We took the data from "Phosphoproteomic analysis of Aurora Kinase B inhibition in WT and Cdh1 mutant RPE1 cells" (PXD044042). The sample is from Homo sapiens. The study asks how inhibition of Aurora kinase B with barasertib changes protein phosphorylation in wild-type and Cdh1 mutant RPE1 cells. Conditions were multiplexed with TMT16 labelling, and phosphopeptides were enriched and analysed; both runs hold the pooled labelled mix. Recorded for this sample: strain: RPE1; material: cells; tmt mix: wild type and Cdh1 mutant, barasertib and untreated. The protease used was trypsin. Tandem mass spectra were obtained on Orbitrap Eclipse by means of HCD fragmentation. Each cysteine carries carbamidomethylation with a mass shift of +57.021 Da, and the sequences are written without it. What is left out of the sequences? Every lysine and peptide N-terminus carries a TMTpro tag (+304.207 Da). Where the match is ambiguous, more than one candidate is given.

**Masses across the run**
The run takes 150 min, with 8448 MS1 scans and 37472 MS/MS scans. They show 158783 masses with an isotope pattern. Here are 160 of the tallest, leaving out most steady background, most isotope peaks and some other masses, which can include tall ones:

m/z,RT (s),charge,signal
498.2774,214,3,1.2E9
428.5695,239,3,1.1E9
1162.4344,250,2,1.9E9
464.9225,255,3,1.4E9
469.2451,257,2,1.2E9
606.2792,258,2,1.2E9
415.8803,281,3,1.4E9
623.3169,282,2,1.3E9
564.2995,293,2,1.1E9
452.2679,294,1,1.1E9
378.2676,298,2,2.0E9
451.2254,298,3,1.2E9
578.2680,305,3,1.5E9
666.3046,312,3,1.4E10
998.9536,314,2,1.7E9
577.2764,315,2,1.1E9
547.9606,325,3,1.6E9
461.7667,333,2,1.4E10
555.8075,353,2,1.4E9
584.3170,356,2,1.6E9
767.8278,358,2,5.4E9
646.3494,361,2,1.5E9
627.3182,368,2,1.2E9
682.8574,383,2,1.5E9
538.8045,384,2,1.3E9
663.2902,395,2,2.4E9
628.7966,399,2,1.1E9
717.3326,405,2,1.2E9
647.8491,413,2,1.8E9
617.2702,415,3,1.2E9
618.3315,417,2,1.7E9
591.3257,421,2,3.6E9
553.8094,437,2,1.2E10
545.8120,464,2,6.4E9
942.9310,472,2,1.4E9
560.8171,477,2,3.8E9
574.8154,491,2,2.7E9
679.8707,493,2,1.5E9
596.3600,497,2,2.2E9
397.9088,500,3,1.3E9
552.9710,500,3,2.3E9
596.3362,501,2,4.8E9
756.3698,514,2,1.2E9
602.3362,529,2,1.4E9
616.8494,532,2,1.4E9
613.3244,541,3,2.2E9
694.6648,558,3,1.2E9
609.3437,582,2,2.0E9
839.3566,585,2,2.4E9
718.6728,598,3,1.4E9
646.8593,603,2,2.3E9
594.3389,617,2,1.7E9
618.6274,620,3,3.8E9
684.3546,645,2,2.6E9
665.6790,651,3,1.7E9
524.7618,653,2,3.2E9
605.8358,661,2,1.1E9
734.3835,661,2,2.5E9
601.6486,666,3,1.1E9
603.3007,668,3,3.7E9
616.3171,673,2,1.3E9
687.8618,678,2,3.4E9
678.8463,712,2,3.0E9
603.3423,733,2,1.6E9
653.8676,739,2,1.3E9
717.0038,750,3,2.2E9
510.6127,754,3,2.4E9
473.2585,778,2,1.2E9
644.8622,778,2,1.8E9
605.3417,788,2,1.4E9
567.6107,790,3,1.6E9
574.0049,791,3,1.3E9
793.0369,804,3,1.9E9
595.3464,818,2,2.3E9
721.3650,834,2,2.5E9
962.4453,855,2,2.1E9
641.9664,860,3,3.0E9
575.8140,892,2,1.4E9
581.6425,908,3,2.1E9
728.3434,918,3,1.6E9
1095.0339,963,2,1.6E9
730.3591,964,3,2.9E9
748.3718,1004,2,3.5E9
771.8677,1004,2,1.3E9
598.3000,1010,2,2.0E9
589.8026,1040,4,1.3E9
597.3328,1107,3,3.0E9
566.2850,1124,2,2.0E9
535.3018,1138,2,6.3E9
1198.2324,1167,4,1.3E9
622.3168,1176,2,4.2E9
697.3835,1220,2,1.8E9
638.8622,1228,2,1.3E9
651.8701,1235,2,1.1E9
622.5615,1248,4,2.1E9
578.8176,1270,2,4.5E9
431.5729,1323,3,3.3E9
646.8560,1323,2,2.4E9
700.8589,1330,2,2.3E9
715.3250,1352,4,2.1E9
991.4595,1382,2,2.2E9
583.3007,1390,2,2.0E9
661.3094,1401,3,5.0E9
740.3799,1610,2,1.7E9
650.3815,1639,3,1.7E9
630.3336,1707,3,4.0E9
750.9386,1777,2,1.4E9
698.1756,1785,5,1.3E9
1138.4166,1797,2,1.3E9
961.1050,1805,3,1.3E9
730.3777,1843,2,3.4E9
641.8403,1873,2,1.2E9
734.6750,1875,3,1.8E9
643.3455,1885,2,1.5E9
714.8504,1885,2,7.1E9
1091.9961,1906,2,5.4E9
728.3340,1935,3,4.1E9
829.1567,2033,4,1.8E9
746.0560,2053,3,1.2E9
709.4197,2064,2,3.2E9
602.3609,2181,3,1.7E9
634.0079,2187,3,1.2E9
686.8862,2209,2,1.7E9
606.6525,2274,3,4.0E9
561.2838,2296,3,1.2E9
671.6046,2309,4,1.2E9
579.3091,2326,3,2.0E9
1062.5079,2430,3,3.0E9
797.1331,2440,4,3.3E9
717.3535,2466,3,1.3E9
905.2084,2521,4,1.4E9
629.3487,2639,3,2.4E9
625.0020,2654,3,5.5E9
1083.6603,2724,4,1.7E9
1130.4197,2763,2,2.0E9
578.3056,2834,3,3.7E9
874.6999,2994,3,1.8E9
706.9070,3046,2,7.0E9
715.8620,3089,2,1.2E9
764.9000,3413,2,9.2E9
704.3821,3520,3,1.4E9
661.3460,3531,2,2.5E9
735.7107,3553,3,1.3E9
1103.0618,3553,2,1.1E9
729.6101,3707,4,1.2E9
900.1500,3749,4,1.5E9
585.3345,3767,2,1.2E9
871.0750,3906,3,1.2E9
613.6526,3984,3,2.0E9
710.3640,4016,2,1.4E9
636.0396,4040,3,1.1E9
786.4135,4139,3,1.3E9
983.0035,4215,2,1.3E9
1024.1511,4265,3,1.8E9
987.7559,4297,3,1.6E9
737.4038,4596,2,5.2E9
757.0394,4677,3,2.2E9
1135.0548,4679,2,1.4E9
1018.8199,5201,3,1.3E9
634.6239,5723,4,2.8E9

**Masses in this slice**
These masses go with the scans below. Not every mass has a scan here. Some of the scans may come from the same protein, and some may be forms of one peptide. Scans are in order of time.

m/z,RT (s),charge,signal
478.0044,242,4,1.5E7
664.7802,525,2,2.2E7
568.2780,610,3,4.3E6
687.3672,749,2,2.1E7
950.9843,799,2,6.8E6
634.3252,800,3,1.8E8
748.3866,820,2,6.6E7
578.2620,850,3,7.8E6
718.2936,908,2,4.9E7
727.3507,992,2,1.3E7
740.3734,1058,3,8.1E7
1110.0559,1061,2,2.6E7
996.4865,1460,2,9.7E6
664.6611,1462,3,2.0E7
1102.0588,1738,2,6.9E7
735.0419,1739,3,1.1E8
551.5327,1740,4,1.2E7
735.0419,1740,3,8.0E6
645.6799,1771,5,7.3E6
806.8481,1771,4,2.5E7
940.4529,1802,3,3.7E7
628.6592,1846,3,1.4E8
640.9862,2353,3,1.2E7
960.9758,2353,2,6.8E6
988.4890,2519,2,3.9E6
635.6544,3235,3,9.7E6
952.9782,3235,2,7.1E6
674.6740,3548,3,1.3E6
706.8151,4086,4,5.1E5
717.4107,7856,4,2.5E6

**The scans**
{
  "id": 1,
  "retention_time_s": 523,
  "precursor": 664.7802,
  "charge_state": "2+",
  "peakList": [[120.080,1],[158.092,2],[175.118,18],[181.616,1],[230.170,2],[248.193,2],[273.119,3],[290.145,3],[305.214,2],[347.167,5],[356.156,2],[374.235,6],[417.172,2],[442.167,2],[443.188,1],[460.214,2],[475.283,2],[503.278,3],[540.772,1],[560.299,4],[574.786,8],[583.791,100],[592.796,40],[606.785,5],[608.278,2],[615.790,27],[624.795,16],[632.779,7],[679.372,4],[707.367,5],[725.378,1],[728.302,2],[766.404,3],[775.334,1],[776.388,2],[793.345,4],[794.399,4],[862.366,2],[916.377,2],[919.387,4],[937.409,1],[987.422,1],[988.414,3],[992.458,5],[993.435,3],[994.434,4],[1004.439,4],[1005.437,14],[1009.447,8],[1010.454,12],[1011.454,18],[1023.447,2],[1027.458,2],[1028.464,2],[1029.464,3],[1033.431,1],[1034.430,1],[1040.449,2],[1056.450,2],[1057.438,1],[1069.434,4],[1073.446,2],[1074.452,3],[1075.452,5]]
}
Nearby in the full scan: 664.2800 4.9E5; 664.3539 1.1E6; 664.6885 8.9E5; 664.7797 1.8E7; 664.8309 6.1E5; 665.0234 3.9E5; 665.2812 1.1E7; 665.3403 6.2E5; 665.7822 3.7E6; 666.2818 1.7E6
Match: S[+79.9663]EGFSM[+15.9949]DR [very high]
Labelled peaks: 615.790 [p-H3PO4++], 175.118 [y(1)], 632.779 [p-CH4SO++], 707.367 [b(4)-H3PO4], 793.345 [y(7)-CH4SO], 560.299 [b(3)-H3PO4], 794.399 [b(5)-H3PO4], 503.278 [b(2)-H3PO4], 290.145 [y(2)], 273.119 [y(2)-NH3], 728.302 [y(6)], 158.092 [y(1)-NH3], 460.214 [y(4)-CH4SO], 305.214 [intact tag], 1056.450 [b(7)-H3PO4], 120.080 [F immonium]

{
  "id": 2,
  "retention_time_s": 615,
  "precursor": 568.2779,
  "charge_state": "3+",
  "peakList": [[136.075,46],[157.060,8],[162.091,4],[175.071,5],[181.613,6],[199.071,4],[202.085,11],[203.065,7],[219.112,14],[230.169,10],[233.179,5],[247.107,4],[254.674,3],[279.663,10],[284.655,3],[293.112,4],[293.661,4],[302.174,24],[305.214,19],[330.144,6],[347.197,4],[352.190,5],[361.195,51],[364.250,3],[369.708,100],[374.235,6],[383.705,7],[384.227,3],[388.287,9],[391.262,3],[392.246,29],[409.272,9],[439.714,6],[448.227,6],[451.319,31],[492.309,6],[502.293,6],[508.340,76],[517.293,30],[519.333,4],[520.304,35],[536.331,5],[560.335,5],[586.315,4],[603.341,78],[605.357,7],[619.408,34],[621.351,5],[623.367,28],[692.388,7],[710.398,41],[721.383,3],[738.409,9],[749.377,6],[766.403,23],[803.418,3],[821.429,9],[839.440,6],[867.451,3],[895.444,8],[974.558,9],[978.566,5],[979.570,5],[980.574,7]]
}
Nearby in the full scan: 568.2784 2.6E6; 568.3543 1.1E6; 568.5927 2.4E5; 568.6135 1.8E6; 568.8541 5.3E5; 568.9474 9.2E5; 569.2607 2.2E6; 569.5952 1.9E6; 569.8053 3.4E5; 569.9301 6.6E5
Match: SQT[+79.9663]YESDGK [very high]
Labelled peaks: 603.341 [b(3)-H3PO4], 508.340 [y(2)], 136.075 [Y immonium], 710.398 [y(4)], 520.304 [b(2)], 451.319 [y(1)], 392.246 [b(1)], 623.367 [y(3)], 766.403 [b(4)-H3PO4], 305.214 [intact tag], 821.429 [y(5)-H2O], 895.444 [b(5)-H3PO4], 605.357 [y(3)-H2O], 203.065 [int. SD], 692.388 [y(4)-H2O], 492.309 [a(2)], 839.440 [y(5)], 502.293 [b(2)-H2O], 175.071 [int. SD-CO], 293.112 [int. YE], 364.250 [a(1)], 254.674 [y(2)++]

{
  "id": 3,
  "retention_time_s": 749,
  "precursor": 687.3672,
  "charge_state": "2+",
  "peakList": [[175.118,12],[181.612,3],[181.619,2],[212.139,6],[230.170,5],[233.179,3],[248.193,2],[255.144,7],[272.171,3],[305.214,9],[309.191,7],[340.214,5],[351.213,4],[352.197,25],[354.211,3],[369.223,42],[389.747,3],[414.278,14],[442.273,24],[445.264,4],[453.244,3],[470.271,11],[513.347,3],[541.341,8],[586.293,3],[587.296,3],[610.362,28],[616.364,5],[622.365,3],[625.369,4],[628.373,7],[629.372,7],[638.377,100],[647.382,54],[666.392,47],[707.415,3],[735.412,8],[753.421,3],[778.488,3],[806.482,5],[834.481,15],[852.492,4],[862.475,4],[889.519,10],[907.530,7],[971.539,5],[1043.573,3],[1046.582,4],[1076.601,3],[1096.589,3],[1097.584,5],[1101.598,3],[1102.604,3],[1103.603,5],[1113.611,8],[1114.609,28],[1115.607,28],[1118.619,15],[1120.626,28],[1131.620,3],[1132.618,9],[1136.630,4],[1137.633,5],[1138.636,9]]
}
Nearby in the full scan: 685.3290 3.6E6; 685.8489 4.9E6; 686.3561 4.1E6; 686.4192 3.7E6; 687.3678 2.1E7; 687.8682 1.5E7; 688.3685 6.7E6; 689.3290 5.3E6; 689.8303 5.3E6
Match: HVS[+79.9663]PVTPPR [very high]
Labelled peaks: 638.377 [p-H3PO4++], 666.392 [y(6)], 369.223 [y(3)], 610.362 [b(3)-H3PO4], 352.197 [y(3)-NH3], 442.273 [b(1)], 834.481 [y(8)-H3PO4], 414.278 [a(1)], 175.118 [y(1)], 470.271 [y(4)], 305.214 [intact tag], 541.341 [b(2)], 735.412 [y(7)-H3PO4], 255.144 [y(2)-NH3], 907.530 [b(6)-H3PO4], 806.482 [b(5)-H3PO4], 351.213 [y(3)-H2O], 272.171 [y(2)], 354.211 [b(4)-H3PO4++], 513.347 [a(2)], 453.244 [y(4)-NH3], 707.415 [b(4)-H3PO4]

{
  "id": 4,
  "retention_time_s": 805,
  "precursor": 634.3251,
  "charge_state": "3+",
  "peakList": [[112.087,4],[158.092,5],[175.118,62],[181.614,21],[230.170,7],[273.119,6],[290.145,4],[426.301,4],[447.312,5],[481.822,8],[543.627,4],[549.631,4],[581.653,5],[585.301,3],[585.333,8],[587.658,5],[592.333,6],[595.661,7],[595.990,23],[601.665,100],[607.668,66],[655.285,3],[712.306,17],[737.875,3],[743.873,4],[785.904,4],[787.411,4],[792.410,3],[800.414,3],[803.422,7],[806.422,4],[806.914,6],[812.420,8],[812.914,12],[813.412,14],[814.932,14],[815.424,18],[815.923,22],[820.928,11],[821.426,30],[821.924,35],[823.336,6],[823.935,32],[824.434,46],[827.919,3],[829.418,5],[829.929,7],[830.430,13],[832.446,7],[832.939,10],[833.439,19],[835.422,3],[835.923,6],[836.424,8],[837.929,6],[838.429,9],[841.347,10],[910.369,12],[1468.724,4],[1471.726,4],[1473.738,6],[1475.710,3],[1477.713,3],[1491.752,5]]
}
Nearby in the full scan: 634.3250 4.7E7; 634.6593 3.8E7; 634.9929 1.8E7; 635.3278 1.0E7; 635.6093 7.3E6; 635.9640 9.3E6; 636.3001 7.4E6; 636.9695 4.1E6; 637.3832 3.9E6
Match: KRS[+79.9663]EGFSMDR [very high]
Labelled peaks: 601.665 [p-H3PO4+++], 175.118 [y(1)], 712.306 [y(6)], 814.932 [b(9)-H3PO4++], 910.369 [y(8)-H3PO4], 841.347 [y(7)], 481.822 [b(3)-H3PO4++], 273.119 [y(2)-NH3], 823.336 [y(7)-H2O], 158.092 [y(1)-NH3], 447.312 [b(2)++], 112.087 [R-NH3 immonium], 290.145 [y(2)], 655.285 [y(5)]

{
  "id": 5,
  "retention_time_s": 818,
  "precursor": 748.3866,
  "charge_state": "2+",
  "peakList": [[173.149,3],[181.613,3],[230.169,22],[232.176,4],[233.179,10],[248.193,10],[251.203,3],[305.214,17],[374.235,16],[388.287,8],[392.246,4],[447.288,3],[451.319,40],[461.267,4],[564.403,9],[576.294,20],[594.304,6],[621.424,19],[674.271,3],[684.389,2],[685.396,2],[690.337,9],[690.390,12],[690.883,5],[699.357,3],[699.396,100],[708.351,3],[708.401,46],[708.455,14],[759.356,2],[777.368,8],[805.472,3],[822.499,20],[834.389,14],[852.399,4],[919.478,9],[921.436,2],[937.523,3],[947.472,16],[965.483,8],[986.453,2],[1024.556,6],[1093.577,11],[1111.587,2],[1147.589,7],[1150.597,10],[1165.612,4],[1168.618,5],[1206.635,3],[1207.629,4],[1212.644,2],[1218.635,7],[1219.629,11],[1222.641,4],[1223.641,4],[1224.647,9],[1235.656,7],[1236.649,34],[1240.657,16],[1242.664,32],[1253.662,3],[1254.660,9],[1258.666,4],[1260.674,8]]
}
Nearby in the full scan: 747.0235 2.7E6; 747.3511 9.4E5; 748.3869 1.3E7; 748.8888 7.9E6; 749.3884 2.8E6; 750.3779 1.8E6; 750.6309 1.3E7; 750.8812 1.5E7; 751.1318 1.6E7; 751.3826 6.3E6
Match: S[+79.9663]SDNSGLK [high]; or SS[+79.9663]DNSGLK [very low]
The peaks do not settle the modification site.
Labelled peaks (best match): 699.396 [p-H3PO4++], 451.319 [y(1)], 576.294 [b(3)-H3PO4], 822.499 [y(5)], 621.424 [y(3)], 305.214 [intact tag], 947.472 [b(7)-H3PO4], 708.455 [y(4)], 834.389 [b(6)-H3PO4], 690.337 [b(4)-H3PO4], 564.403 [y(2)], 777.368 [b(5)-H3PO4], 1024.556 [y(7)], 461.267 [b(2)-H3PO4], 937.523 [y(6)], 805.472 [y(5)-NH3], 674.271 [b(3)]

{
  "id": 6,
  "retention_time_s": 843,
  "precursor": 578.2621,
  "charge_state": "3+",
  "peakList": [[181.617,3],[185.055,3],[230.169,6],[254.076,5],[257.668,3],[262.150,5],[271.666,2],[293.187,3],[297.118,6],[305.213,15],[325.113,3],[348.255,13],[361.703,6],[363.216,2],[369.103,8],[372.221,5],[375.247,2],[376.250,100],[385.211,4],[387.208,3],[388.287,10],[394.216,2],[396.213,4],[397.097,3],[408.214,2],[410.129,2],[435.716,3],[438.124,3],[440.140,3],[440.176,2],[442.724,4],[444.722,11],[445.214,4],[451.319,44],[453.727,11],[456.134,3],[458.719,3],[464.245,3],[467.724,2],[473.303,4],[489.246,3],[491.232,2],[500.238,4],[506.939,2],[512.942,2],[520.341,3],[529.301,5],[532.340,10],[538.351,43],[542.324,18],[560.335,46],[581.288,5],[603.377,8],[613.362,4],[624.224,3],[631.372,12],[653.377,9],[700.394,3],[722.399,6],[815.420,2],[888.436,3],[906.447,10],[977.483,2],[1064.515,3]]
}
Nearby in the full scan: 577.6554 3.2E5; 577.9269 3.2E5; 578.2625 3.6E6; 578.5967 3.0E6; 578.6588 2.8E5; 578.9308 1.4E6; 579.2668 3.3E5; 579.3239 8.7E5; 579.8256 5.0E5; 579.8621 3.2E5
Match: APSAS[+79.9663]DS[+79.9663]DSK [very high]
Labelled peaks: 376.250 [b(1)], 560.335 [b(3)], 451.319 [y(1)], 538.351 [y(2)], 542.324 [b(3)-H2O], 305.213 [intact tag], 348.255 [a(1)], 631.372 [b(4)], 532.340 [a(3)], 653.377 [y(3)], 603.377 [a(4)], 722.399 [y(4)-H3PO4], 361.703 [y(4)-H3PO4++], 613.362 [b(4)-H2O], 473.303 [b(2)], 520.341 [y(2)-H2O], 700.394 [b(5)-H3PO4], 815.420 [b(6)-H3PO4]

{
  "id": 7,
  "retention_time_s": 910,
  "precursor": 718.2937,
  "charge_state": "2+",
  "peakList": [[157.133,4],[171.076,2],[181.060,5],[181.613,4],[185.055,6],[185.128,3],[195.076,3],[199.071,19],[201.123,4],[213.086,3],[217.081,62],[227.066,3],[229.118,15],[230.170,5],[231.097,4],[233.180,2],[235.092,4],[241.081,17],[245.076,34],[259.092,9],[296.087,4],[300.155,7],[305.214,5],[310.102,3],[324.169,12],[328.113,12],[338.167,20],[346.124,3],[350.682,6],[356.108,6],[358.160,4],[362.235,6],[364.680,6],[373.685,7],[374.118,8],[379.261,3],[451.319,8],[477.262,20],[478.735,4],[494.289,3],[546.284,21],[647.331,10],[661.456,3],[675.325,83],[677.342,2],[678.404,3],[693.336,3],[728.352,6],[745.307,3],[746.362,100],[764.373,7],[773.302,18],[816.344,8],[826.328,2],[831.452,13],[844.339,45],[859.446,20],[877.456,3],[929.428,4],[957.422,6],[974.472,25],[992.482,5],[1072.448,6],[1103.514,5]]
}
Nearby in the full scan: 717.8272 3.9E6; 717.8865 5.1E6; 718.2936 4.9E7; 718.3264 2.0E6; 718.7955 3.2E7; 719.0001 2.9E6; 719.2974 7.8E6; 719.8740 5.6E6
Match: GDS[+79.9663]EALDEES [very high]
Labelled peaks: 746.362 [b(5)-H3PO4], 675.325 [b(4)-H3PO4], 217.081 [y(2)-H2O], 844.339 [b(5)], 245.076 [int. DE], 974.472 [b(7)-H3PO4], 546.284 [b(3)-H3PO4], 859.446 [b(6)-H3PO4], 477.262 [b(2)], 773.302 [b(4)], 241.081 [int. EE-H2O], 229.118 [int. LD], 259.092 [int. EE], 816.344 [a(5)], 374.118 [int. DEE], 300.155 [int. ALD], 356.108 [int. DEE-H2O], 1072.448 [b(7)], 362.235 [b(1)], 957.422 [b(6)], 1103.514 [b(8)-H3PO4], 305.214 [intact tag], 358.160 [int. LDE], 231.097 [int. EE-CO], 235.092 [y(2)], 201.123 [int. LD-CO], 157.133 [int. AL-CO], 929.428 [a(6)], 227.066 [int. DE-H2O], 185.128 [int. AL], 346.124 [y(3)-H2O], 745.307 [a(4)], 826.328 [b(5)-H2O]

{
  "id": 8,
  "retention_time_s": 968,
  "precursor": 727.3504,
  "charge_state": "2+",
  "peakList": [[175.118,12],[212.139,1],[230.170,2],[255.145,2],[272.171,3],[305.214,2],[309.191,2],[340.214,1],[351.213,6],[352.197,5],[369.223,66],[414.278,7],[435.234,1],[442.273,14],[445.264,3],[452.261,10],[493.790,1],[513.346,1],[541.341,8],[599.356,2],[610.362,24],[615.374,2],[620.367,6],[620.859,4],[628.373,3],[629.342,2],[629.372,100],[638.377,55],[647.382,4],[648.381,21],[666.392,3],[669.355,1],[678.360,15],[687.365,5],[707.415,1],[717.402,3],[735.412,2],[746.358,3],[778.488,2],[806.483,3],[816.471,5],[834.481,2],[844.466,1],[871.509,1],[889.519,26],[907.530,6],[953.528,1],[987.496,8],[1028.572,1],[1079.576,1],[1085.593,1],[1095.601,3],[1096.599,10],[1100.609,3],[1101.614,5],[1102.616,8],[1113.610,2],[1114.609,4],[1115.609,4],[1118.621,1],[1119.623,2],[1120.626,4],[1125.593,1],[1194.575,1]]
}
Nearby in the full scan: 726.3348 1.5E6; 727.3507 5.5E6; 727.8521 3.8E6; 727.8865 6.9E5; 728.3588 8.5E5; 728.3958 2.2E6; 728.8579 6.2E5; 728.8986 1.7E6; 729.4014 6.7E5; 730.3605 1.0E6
Relative to scan 3, the neutral mass is about 79.97 Da heavier. Shared peaks include scan 3's b(1), b(2), y(1), y(2) and y(3). Moved by the same mass: that scan's y(6) to 746.358.
Match: HVS[+79.9663]PVT[+79.9663]PPR [very high]
Labelled peaks: 369.223 [y(3)], 610.362 [b(3)-H3PO4], 648.381 [y(6)-H3PO4], 678.360 [p-H3PO4++], 442.273 [b(1)], 175.118 [y(1)], 452.261 [y(4)-H3PO4], 987.496 [b(6)-H3PO4], 541.341 [b(2)], 414.278 [a(1)], 351.213 [y(3)-H2O], 352.197 [y(3)-NH3], 272.171 [y(2)], 806.483 [b(5)-H3PO4], 746.358 [y(6)], 305.214 [intact tag], 255.145 [y(2)-NH3], 707.415 [b(4)-H3PO4], 513.346 [a(2)]

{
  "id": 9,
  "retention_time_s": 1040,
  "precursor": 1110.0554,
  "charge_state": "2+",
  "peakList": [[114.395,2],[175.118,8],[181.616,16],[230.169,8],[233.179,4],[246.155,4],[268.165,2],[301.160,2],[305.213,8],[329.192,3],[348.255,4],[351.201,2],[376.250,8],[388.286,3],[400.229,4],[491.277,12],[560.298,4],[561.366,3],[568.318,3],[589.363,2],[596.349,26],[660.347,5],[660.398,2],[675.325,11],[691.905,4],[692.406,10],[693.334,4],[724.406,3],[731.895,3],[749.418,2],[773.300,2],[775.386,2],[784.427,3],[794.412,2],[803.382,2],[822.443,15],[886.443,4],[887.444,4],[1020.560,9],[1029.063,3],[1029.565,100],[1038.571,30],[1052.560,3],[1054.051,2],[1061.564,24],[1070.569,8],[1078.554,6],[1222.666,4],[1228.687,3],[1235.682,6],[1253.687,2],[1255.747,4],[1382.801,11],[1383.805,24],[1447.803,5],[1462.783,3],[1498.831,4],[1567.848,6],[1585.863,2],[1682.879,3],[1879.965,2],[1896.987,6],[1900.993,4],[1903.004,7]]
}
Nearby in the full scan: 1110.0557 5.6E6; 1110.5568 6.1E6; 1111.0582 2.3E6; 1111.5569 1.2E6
Match: ADS[+79.9663]DGAKPEPVAM[+15.9949]AR [high]
Labelled peaks: 596.349 [y(6)-CH4SO], 822.443 [y(8)-CH4SO], 491.277 [b(2)], 1382.801 [y(11)-CH4SO], 675.325 [b(4)-H3PO4], 175.118 [y(1)], 376.250 [b(1)], 305.213 [intact tag], 1235.682 [b(7)-H3PO4], 660.347 [y(6)], 348.255 [a(1)], 246.155 [y(2)], 560.298 [b(3)-H3PO4], 886.443 [y(8)], 400.229 [y(4)-CH4SO], 329.192 [y(3)-CH4SO], 803.382 [b(6)-H3PO4], 773.300 [b(4)]

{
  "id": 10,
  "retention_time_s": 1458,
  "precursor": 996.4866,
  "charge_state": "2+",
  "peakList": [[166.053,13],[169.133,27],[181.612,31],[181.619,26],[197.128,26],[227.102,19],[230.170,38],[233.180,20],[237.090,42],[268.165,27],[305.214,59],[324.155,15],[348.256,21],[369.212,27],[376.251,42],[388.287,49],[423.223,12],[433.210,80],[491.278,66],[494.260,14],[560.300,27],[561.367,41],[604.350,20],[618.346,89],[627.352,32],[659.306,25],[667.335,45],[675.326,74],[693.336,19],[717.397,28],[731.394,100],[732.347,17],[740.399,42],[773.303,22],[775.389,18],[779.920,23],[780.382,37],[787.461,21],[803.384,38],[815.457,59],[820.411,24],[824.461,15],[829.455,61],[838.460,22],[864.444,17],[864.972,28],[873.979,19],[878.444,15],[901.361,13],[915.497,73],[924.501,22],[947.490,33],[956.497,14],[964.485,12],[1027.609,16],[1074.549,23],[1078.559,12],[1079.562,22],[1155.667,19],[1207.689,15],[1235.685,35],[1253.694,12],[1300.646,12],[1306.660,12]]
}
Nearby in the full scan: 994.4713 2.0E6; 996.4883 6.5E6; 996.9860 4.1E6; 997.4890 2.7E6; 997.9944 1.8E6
Against scan 9, the neutral mass is about 227.14 Da lighter. Recurring here: that scan's b(1), b(2) and b(4). Moved by the same mass: scan 9's y(6) to 433.210 (y(4) here), y(8) to 659.306 (y(6) here).
Match: ADS[+79.9663]DGAKPEPVAM[+15.9949] [very high]
Labelled peaks: 731.394 [b(9)-H3PO4++], 618.346 [b(7)-H3PO4++], 433.210 [y(4)], 675.326 [b(4)-H3PO4], 491.278 [b(2)], 829.455 [b(11)-H3PO4++], 305.214 [intact tag], 667.335 [b(7)++], 237.090 [y(2)], 376.251 [b(1)], 561.367 [int. GAK], 803.384 [b(6)-H3PO4], 780.382 [b(9)++], 1235.685 [b(7)-H3PO4], 947.490 [p-H3PO4++], 864.972 [b(12)-H3PO4++], 560.300 [b(3)-H3PO4], 169.133 [int. PV-CO], 369.212 [y(4)-CH4SO], 268.165 [int. PVA], 197.128 [int. PV], 659.306 [y(6)], 779.920 [b(10)-H3PO4++], 773.303 [b(4)], 348.256 [a(1)], 227.102 [int. PE], 1155.667 [y(9)-CH4SO], 732.347 [b(5)-H3PO4], 1027.609 [y(7)-CH4SO], 324.155 [int. PEP], 878.444 [b(11)++], 494.260 [int. PEPVA], 166.053 [y(1)], 901.361 [b(6)], 964.485 [p-CH4SO++], 423.223 [int. PEPV]

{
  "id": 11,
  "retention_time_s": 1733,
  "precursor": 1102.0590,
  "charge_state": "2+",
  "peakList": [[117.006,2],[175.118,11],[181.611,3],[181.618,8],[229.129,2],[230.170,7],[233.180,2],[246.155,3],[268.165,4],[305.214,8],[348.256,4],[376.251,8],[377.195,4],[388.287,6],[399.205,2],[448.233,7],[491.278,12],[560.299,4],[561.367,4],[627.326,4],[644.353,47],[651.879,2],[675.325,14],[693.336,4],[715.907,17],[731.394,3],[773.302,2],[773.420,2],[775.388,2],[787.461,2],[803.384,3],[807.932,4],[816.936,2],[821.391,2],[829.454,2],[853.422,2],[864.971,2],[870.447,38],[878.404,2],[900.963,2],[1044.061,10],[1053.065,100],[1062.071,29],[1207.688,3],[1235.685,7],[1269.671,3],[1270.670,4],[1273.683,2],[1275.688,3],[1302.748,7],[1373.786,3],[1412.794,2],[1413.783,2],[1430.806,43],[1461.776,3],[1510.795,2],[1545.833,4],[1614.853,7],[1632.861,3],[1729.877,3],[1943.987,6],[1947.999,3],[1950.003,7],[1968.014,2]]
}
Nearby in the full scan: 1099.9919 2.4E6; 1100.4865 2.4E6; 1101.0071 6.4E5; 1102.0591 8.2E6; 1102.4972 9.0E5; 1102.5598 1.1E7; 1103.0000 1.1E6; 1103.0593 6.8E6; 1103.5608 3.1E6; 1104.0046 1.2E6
Compared with scan 9, the neutral mass is about 15.99 Da lighter. Recurring here: scan 9's b(1), b(2), b(4), y(1) and y(2). Shifted by that mass: that scan's y(6) to 644.353, y(8) to 870.447.
Match: ADS[+79.9663]DGAKPEPVAMAR [very high]
Labelled peaks: 1053.065 [p-H3PO4++], 644.353 [y(6)], 1430.806 [y(11)], 870.447 [y(8)], 715.907 [y(11)++], 675.325 [b(4)-H3PO4], 491.278 [b(2)], 175.118 [y(1)], 376.251 [b(1)], 305.214 [intact tag], 1235.685 [b(7)-H3PO4], 1614.853 [y(13)-H3PO4], 448.233 [y(4)], 1302.748 [y(9)], 1545.833 [y(12)], 268.165 [int. PVA], 377.195 [y(3)], 807.932 [y(13)-H3PO4++], 561.367 [int. GAK], 560.299 [b(3)-H3PO4], 627.326 [y(6)-NH3], 348.256 [a(1)], 1729.877 [y(14)-H3PO4], 803.384 [b(6)-H3PO4], 1461.776 [b(9)-H3PO4], 246.155 [y(2)], 1373.786 [y(10)], 731.394 [b(9)-H3PO4++], 651.879 [y(9)++], 853.422 [y(8)-NH3], 864.971 [b(12)-H3PO4++], 773.302 [b(4)], 1413.783 [y(11)-NH3], 229.129 [y(2)-NH3], 773.420 [y(12)++], 829.454 [b(11)-H3PO4++], 1412.794 [y(11)-H2O], 399.205 [int. PVAM]

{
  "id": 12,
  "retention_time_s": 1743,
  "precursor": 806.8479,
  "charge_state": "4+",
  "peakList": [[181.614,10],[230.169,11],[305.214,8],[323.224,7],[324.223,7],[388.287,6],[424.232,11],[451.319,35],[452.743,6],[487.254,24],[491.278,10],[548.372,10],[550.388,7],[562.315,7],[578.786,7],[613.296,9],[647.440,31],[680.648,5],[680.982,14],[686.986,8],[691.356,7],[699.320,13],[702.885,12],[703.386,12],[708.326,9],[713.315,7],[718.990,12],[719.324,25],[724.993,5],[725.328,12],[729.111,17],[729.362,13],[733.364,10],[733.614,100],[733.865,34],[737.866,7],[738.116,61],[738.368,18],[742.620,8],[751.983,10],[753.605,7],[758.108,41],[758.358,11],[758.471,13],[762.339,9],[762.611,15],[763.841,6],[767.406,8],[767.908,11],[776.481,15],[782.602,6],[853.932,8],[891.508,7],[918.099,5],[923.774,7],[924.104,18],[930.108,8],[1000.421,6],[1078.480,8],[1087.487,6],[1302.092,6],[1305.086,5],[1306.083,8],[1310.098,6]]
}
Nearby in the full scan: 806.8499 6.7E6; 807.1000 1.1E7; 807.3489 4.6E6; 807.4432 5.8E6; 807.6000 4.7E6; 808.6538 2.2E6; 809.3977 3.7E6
Match: GEAERGS[+79.9663]GGS[+79.9663]S[+79.9663]GDELREDDEPVK [very high]
Labelled peaks: 451.319 [y(1)], 647.440 [y(3)], 487.254 [b(7)-H3PO4++], 776.481 [y(4)], 758.471 [y(4)-H2O], 703.386 [y(9)++ M+1], 702.885 [y(9)++], 424.232 [b(5)++], 767.908 [y(10)++ M+1], 491.278 [b(2)], 767.406 [y(10)++], 305.214 [intact tag], 550.388 [y(2)], 891.508 [y(5)], 691.356 [b(4)], 562.315 [b(3)], 324.223 [y(3)++], 452.743 [b(6)++]

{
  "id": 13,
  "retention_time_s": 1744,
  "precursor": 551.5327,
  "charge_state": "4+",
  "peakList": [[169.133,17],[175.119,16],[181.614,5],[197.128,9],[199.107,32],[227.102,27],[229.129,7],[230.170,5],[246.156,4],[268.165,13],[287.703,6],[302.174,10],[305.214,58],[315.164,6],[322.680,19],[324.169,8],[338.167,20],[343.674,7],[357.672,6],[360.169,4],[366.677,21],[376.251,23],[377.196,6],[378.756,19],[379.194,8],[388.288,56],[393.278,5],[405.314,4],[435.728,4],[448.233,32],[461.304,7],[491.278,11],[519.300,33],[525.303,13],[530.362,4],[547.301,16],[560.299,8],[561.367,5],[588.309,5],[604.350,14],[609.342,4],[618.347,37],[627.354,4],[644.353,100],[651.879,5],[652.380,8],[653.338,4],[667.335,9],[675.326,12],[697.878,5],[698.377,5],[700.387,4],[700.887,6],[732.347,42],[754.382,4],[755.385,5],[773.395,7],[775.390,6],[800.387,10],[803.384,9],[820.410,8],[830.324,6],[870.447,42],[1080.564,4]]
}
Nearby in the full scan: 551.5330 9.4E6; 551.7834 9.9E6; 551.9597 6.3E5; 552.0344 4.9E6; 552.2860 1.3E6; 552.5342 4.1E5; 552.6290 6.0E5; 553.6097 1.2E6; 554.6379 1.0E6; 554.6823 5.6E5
The same neutral mass as scan 11, at another charge and at about the same time. Recurring here: that scan's b(2), y(1), y(2), y(3), y(4), y(6), y(8) and y(9)++.
Match: ADS[+79.9663]DGAKPEPVAMAR [very high]
Labelled peaks: 644.353 [y(6)], 305.214 [intact tag], 870.447 [y(8)], 732.347 [b(5)-H3PO4], 618.347 [b(7)-H3PO4++], 448.233 [y(4)], 199.107 [int. PE-CO], 227.102 [int. PE], 376.251 [b(1)], 322.680 [y(6)++], 169.133 [int. PV-CO], 547.301 [y(5)], 175.119 [y(1)], 268.165 [int. PVA], 675.326 [b(4)-H3PO4], 491.278 [b(2)], 667.335 [b(7)++], 197.128 [int. PV], 803.384 [b(6)-H3PO4], 652.380 [y(9)++ M+1], 560.299 [b(3)-H3PO4], 773.395 [y(7)], 229.129 [y(2)-NH3], 830.324 [b(5)], 377.196 [y(3)], 755.385 [y(7)-H2O], 651.879 [y(9)++], 561.367 [int. GAK], 530.362 [int. KP], 246.156 [y(2)], 360.169 [y(3)-NH3], 435.728 [y(8)++]

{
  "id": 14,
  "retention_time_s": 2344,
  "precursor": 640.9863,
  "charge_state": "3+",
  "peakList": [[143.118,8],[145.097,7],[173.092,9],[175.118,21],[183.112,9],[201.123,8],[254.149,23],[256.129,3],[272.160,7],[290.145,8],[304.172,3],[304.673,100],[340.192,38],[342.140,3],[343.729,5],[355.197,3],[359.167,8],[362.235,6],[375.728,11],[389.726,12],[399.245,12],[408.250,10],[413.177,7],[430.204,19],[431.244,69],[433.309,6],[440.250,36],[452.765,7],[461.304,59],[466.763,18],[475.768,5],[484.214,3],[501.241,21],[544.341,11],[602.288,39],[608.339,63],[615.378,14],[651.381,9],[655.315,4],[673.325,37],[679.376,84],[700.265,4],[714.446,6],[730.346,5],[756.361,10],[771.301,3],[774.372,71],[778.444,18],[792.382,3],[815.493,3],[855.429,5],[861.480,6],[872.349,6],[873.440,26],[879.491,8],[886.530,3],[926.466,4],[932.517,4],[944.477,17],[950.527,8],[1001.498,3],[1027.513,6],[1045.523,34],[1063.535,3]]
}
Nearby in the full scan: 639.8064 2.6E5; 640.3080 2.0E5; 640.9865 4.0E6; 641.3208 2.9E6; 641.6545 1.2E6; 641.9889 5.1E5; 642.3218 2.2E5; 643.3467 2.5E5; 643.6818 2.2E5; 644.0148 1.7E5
Match: GVM[+15.9949]AVTAVTATAAS[+79.9663]DR [very high]
Labelled peaks: 679.376 [b(4)], 774.372 [y(8)-H3PO4], 608.339 [b(3)], 461.304 [b(2)], 602.288 [y(6)-H3PO4], 673.325 [y(7)-H3PO4], 1045.523 [y(11)-H3PO4], 873.440 [y(9)-H3PO4], 254.149 [int. AVT-H2O], 501.241 [y(5)-H3PO4], 175.118 [y(1)], 430.204 [y(4)-H3PO4], 778.444 [b(5)], 944.477 [y(10)-H3PO4], 615.378 [b(4)-CH4SO], 544.341 [b(3)-CH4SO], 173.092 [int. TA], 183.112 [int. VT-H2O], 651.381 [a(4)], 290.145 [y(2)], 359.167 [y(3)-H3PO4], 879.491 [b(6)], 950.527 [b(7)], 201.123 [int. VT], 272.160 [int. AVT], 145.097 [int. TA-CO], 714.446 [b(5)-CH4SO], 362.235 [b(1)], 433.309 [a(2)], 872.349 [y(8)], 861.480 [b(6)-H2O], 700.265 [y(6)], 932.517 [b(7)-H2O], 815.493 [b(6)-CH4SO], 771.301 [y(7)], 886.530 [b(7)-CH4SO]

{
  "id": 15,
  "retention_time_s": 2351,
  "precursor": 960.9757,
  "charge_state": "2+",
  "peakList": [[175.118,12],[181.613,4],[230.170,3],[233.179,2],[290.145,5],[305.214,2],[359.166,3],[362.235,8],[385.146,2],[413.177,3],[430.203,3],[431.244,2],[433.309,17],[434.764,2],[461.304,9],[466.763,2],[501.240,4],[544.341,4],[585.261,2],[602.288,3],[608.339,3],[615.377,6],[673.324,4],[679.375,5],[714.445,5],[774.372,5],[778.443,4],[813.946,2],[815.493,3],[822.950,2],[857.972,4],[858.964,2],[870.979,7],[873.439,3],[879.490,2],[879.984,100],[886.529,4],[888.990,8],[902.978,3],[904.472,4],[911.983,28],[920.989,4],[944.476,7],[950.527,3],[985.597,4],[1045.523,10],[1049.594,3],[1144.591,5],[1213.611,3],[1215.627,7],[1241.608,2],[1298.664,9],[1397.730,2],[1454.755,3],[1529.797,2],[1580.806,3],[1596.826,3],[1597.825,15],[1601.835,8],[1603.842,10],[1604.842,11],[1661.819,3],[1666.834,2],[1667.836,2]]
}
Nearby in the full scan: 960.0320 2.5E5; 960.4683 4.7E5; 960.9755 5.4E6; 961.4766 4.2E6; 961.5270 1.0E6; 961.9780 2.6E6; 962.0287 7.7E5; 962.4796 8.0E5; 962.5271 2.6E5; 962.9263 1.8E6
The same neutral mass as scan 14, in a different charge state and at about the same time. The peaks in common include that scan's b(2), b(3), b(4), b(5), b(6), b(7), y(1) and y(2).
Match: GVM[+15.9949]AVTAVTATAAS[+79.9663]DR [very high]
Labelled peaks: 911.983 [p-H3PO4++], 433.309 [a(2)], 175.118 [y(1)], 1045.523 [y(11)-H3PO4], 461.304 [b(2)], 362.235 [b(1)], 944.476 [y(10)-H3PO4], 1215.627 [y(13)-H3PO4], 615.377 [b(4)-CH4SO], 714.445 [b(5)-CH4SO], 774.372 [y(8)-H3PO4], 1144.591 [y(12)-H3PO4], 290.145 [y(2)], 679.375 [b(4)], 501.240 [y(5)-H3PO4], 673.324 [y(7)-H3PO4], 544.341 [b(3)-CH4SO], 886.529 [b(7)-CH4SO], 778.443 [b(5)], 985.597 [b(8)-CH4SO], 430.203 [y(4)-H3PO4], 873.439 [y(9)-H3PO4], 602.288 [y(6)-H3PO4], 359.166 [y(3)-H3PO4], 608.339 [b(3)], 1049.594 [b(8)], 815.493 [b(6)-CH4SO], 950.527 [b(7)], 879.490 [b(6)], 305.214 [intact tag]

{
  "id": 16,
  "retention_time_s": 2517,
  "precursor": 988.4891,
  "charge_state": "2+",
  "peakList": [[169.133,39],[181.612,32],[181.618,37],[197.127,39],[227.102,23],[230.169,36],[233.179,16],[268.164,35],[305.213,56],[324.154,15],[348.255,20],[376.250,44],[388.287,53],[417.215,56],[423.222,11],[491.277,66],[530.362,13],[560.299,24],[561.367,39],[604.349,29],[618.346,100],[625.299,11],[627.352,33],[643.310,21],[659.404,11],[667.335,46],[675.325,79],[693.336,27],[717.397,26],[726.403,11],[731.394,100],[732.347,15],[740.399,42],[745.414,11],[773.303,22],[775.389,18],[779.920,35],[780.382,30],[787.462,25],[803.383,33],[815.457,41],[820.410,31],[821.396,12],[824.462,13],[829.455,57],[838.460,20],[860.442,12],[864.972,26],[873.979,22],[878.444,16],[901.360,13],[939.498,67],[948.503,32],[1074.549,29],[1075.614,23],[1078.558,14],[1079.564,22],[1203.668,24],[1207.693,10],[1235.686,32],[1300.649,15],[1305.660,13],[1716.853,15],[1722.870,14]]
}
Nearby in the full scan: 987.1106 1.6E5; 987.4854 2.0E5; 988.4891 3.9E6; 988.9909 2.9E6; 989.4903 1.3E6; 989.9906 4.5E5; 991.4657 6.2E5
Compared with scan 10, this peptide measures about 15.99 Da lighter. Recurring here: scan 10's b(1), b(2), b(4), b(6), b(7)++, b(9)++ and b(11)++. Moved by the same mass: scan 10's y(4) to 417.215, y(6) to 643.310.
Match: ADS[+79.9663]DGAKPEPVAM [very high]
Labelled peaks: 618.346 [b(7)-H3PO4++], 731.394 [b(9)-H3PO4++], 675.325 [b(4)-H3PO4], 939.498 [p-H3PO4++], 491.277 [b(2)], 829.455 [b(11)-H3PO4++], 417.215 [y(4)], 305.213 [intact tag], 667.335 [b(7)++], 376.250 [b(1)], 561.367 [int. GAK], 169.133 [int. PV-CO], 197.127 [int. PV], 268.164 [int. PVA], 779.920 [b(10)-H3PO4++], 803.383 [b(6)-H3PO4], 1235.686 [b(7)-H3PO4], 780.382 [b(9)++], 864.972 [b(12)-H3PO4++], 560.299 [b(3)-H3PO4], 1203.668 [y(9)], 1075.614 [y(7)], 227.102 [int. PE], 773.303 [b(4)], 643.310 [y(6)], 348.255 [a(1)], 878.444 [b(11)++], 732.347 [b(5)-H3PO4], 324.154 [int. PEP], 901.360 [b(6)], 530.362 [int. KP], 625.299 [y(6)-H2O], 423.222 [int. PEPV], 659.404 [int. KPE]

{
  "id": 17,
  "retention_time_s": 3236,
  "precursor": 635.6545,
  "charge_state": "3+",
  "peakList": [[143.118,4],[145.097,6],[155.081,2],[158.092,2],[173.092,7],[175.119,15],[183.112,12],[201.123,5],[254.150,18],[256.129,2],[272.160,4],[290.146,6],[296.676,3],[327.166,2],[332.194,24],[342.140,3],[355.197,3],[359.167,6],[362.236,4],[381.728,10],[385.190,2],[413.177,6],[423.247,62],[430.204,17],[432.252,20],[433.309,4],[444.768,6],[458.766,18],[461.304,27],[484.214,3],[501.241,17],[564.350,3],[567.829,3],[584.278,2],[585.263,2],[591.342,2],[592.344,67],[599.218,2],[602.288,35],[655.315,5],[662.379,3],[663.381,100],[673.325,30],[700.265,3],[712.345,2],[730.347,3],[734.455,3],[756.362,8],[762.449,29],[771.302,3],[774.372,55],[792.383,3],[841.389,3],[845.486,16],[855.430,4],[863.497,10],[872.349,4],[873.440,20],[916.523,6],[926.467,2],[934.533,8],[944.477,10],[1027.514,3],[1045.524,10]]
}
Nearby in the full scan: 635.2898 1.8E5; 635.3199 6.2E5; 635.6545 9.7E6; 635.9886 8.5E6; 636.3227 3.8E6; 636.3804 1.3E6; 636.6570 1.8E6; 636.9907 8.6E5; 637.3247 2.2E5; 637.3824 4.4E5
Against scan 15, this peptide measures about 16.00 Da lighter. Recurring here: scan 15's b(1), b(2), y(1) and y(2). Shifted by that mass: that scan's b(3) to 592.344, b(4) to 663.381, b(5) to 762.449, b(6) to 863.497, b(7) to 934.533.
Match: GVMAVTAVTATAAS[+79.9663]DR [very high]
Labelled peaks: 663.381 [b(4)], 592.344 [b(3)], 774.372 [y(8)-H3PO4], 602.288 [y(6)-H3PO4], 673.325 [y(7)-H3PO4], 762.449 [b(5)], 461.304 [b(2)], 873.440 [y(9)-H3PO4], 254.150 [int. AVT-H2O], 501.241 [y(5)-H3PO4], 430.204 [y(4)-H3PO4], 845.486 [b(6)-H2O], 175.119 [y(1)], 183.112 [int. VT-H2O], 863.497 [b(6)], 944.477 [y(10)-H3PO4], 1045.524 [y(11)-H3PO4], 934.533 [b(7)], 173.092 [int. TA], 359.167 [y(3)-H3PO4], 916.523 [b(7)-H2O], 290.146 [y(2)], 145.097 [int. TA-CO], 201.123 [int. VT], 362.236 [b(1)], 272.160 [int. AVT], 872.349 [y(8)], 433.309 [a(2)], 700.265 [y(6)], 734.455 [a(5)], 771.302 [y(7)], 564.350 [a(3)], 158.092 [y(1)-NH3], 599.218 [y(5)], 155.081 [int. TA-H2O]

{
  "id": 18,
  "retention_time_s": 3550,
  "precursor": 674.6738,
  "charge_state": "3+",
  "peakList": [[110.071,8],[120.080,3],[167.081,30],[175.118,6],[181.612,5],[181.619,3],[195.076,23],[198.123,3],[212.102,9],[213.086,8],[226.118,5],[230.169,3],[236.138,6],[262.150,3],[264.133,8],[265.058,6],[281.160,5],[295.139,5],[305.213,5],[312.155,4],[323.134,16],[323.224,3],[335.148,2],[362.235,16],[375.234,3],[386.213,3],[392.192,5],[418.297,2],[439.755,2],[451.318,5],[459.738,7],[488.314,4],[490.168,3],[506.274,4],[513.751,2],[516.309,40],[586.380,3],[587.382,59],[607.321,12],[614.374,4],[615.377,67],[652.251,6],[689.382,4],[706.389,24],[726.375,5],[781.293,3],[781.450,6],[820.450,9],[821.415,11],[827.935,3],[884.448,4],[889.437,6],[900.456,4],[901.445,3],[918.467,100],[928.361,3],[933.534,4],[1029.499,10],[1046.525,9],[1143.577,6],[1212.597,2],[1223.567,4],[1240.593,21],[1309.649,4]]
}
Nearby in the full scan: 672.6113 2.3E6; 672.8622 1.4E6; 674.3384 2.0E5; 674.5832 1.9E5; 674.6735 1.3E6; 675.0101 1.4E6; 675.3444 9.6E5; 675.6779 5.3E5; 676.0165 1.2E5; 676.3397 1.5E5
Match: GPGVPS[+79.9663]PQPDVTMLSR [very high]
Labelled peaks: 918.467 [y(8)], 615.377 [b(4)], 587.382 [a(4)], 516.309 [b(3)], 706.389 [y(6)], 362.235 [b(1)], 607.321 [y(5)], 821.415 [y(7)], 1029.499 [y(9)-NH3], 1046.525 [y(9)], 213.086 [int. PD], 459.738 [y(8)++], 1143.577 [y(10)], 175.118 [y(1)], 781.450 [b(6)-H3PO4], 265.058 [int. PS[+79.9663]], 226.118 [int. PQ], 305.213 [intact tag], 312.155 [int. PDV], 900.456 [y(8)-H2O], 506.274 [y(4)], 488.314 [a(3)], 1309.649 [y(12)-H3PO4], 901.445 [y(8)-NH3], 262.150 [y(2)], 375.234 [y(3)], 490.168 [int. PS[+79.9663]PQ], 198.123 [int. PQ-CO], 1212.597 [y(11)-H3PO4]

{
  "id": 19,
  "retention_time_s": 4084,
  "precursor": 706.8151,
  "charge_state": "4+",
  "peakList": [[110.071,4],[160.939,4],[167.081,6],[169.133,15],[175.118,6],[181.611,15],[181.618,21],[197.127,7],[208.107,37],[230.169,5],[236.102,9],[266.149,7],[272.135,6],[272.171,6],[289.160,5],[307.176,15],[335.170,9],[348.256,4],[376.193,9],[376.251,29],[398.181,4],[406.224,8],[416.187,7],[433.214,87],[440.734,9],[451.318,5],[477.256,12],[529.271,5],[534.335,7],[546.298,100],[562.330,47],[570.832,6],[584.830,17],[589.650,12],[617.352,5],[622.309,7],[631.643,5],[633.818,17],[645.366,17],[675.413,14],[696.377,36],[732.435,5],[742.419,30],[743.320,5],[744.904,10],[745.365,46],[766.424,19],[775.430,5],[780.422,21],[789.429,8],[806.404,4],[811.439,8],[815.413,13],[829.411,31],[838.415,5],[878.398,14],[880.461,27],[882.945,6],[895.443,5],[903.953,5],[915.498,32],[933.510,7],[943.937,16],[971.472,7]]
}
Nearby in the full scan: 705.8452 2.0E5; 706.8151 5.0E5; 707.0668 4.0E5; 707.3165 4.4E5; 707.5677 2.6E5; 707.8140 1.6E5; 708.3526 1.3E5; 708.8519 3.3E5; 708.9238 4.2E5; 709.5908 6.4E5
Match: AWLGGGS[+79.9663]PRPGS[+79.9663]PACS[+79.9663]PVLGSGGR [high]
Labelled peaks: 546.298 [y(6)], 433.214 [y(5)], 562.330 [b(2)], 745.365 [b(12)-H3PO4++], 208.107 [y(5)-H2O++], 915.498 [b(7)-H3PO4], 829.411 [b(14)-H3PO4++], 742.419 [y(8)], 376.251 [b(1)], 633.818 [b(9)++], 584.830 [b(9)-H3PO4++], 645.366 [y(7)], 169.133 [int. PV-CO], 675.413 [b(3)], 878.398 [b(14)++], 376.193 [y(4)], 811.439 [y(9)-H3PO4], 406.224 [y(9)-H3PO4++], 534.335 [a(2)], 197.127 [int. PV], 416.187 [y(5)-NH3], 971.472 [y(10)-H3PO4], 175.118 [y(1)], 272.135 [y(3)-NH3], 732.435 [b(4)], 529.271 [y(6)-NH3], 289.160 [y(3)], 348.256 [a(1)]

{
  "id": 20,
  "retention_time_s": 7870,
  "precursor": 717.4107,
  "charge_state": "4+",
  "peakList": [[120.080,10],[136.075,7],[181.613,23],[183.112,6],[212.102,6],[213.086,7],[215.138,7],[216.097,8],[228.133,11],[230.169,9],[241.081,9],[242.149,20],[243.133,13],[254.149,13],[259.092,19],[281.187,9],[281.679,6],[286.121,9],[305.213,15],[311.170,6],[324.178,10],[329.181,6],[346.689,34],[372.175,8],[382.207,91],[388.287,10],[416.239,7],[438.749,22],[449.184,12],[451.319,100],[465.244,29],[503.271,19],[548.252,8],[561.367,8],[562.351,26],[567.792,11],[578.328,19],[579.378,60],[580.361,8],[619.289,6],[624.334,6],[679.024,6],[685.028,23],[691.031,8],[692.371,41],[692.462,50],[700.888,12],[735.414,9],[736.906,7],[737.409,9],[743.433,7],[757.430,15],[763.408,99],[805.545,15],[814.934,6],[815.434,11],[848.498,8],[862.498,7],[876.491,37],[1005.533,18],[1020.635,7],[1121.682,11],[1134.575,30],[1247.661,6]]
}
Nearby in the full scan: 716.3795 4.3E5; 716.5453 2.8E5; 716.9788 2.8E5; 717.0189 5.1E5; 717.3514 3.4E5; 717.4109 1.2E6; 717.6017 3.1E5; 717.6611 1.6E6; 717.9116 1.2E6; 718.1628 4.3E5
Match: CLNALEELGTLQVTSQILQK [very high]
Labelled peaks: 451.319 [y(1)], 763.408 [b(4)], 579.378 [y(2)], 692.462 [y(3)], 692.371 [b(3)], 876.491 [b(5)], 1134.575 [b(7)], 465.244 [b(1)], 562.351 [y(2)-NH3], 242.149 [int. LQ], 259.092 [int. EE], 578.328 [b(2)], 1005.533 [b(6)], 805.545 [y(4)], 305.213 [intact tag], 243.133 [int. LE], 1121.682 [y(7)], 228.133 [int. LN], 735.414 [a(4)], 241.081 [int. EE-H2O], 216.097 [int. SQ], 848.498 [a(5)], 561.367 [y(2)-H2O], 372.175 [int. LEE], 215.138 [int. TL], 1020.635 [y(6)], 281.679 [y(2)-NH3++], 1247.661 [b(8)], 311.170 [int. QVT-H2O], 329.181 [int. QVT]

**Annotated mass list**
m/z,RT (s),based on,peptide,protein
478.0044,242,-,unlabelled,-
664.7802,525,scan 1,S[+79.9663]EGFSM[+15.9949]DR,HDGFL2
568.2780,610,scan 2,SQT[+79.9663]YESDGK,ADAM9
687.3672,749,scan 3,HVS[+79.9663]PVTPPR,ADAM9
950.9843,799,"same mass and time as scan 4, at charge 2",KRS[+79.9663]EGFSMDR,HDGFL2
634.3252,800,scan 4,KRS[+79.9663]EGFSMDR,HDGFL2
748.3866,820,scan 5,S[+79.9663]SDNSGLK (site uncertain),HDGFL2
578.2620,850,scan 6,APSAS[+79.9663]DS[+79.9663]DSK,HDGFL2
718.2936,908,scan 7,GDS[+79.9663]EALDEES,HDGFL2
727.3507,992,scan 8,HVS[+79.9663]PVT[+79.9663]PPR,ADAM9
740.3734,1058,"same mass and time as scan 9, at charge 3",ADS[+79.9663]DGAKPEPVAM[+15.9949]AR,HDGFL2
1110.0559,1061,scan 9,ADS[+79.9663]DGAKPEPVAM[+15.9949]AR,HDGFL2
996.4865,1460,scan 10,ADS[+79.9663]DGAKPEPVAM[+15.9949],HDGFL2
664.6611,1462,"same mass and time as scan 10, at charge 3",ADS[+79.9663]DGAKPEPVAM[+15.9949],HDGFL2
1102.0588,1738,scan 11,ADS[+79.9663]DGAKPEPVAMAR,HDGFL2
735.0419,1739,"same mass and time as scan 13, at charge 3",ADS[+79.9663]DGAKPEPVAMAR,HDGFL2
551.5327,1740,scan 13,ADS[+79.9663]DGAKPEPVAMAR,HDGFL2
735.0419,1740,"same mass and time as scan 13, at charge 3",ADS[+79.9663]DGAKPEPVAMAR,HDGFL2
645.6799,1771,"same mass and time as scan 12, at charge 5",GEAERGS[+79.9663]GGS[+79.9663]S[+79.9663]GDELREDDEPVK,HDGFL2
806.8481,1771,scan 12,GEAERGS[+79.9663]GGS[+79.9663]S[+79.9663]GDELREDDEPVK,HDGFL2
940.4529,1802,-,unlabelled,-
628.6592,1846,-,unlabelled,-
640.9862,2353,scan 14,GVM[+15.9949]AVTAVTATAAS[+79.9663]DR,HDGFL2
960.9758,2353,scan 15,GVM[+15.9949]AVTAVTATAAS[+79.9663]DR,HDGFL2
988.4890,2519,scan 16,ADS[+79.9663]DGAKPEPVAM,HDGFL2
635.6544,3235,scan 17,GVMAVTAVTATAAS[+79.9663]DR,HDGFL2
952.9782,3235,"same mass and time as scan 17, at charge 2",GVMAVTAVTATAAS[+79.9663]DR,HDGFL2
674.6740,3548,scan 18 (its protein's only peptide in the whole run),GPGVPS[+79.9663]PQPDVTMLSR,BLOC1S1 (rests on one peptide)
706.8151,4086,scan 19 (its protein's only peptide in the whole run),AWLGGGS[+79.9663]PRPGS[+79.9663]PACS[+79.9663]PVLGSGGR,DGKQ (rests on one peptide)
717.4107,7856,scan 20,CLNALEELGTLQVTSQILQK,HDGFL2

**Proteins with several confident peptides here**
- Scans 1, 4, 5, 6, 7, 9, 10, 11, 12, 13, 14, 15, 16, 17 and 20: 10 peptides of Hepatoma-derived growth factor-related protein 2 (HDGFL2, Q7Z4V5). These scans cover residues 124-139, 149-156, 228-252, 360-382, 452-461, 496-515 and 662-671 of its 671 residues.
- Scans 2, 3 and 8: 2 peptides of Disintegrin and metalloproteinase domain-containing protein 9 (ADAM9, Q13443). These scans cover residues 733-741 and 756-764 of its 819 residues.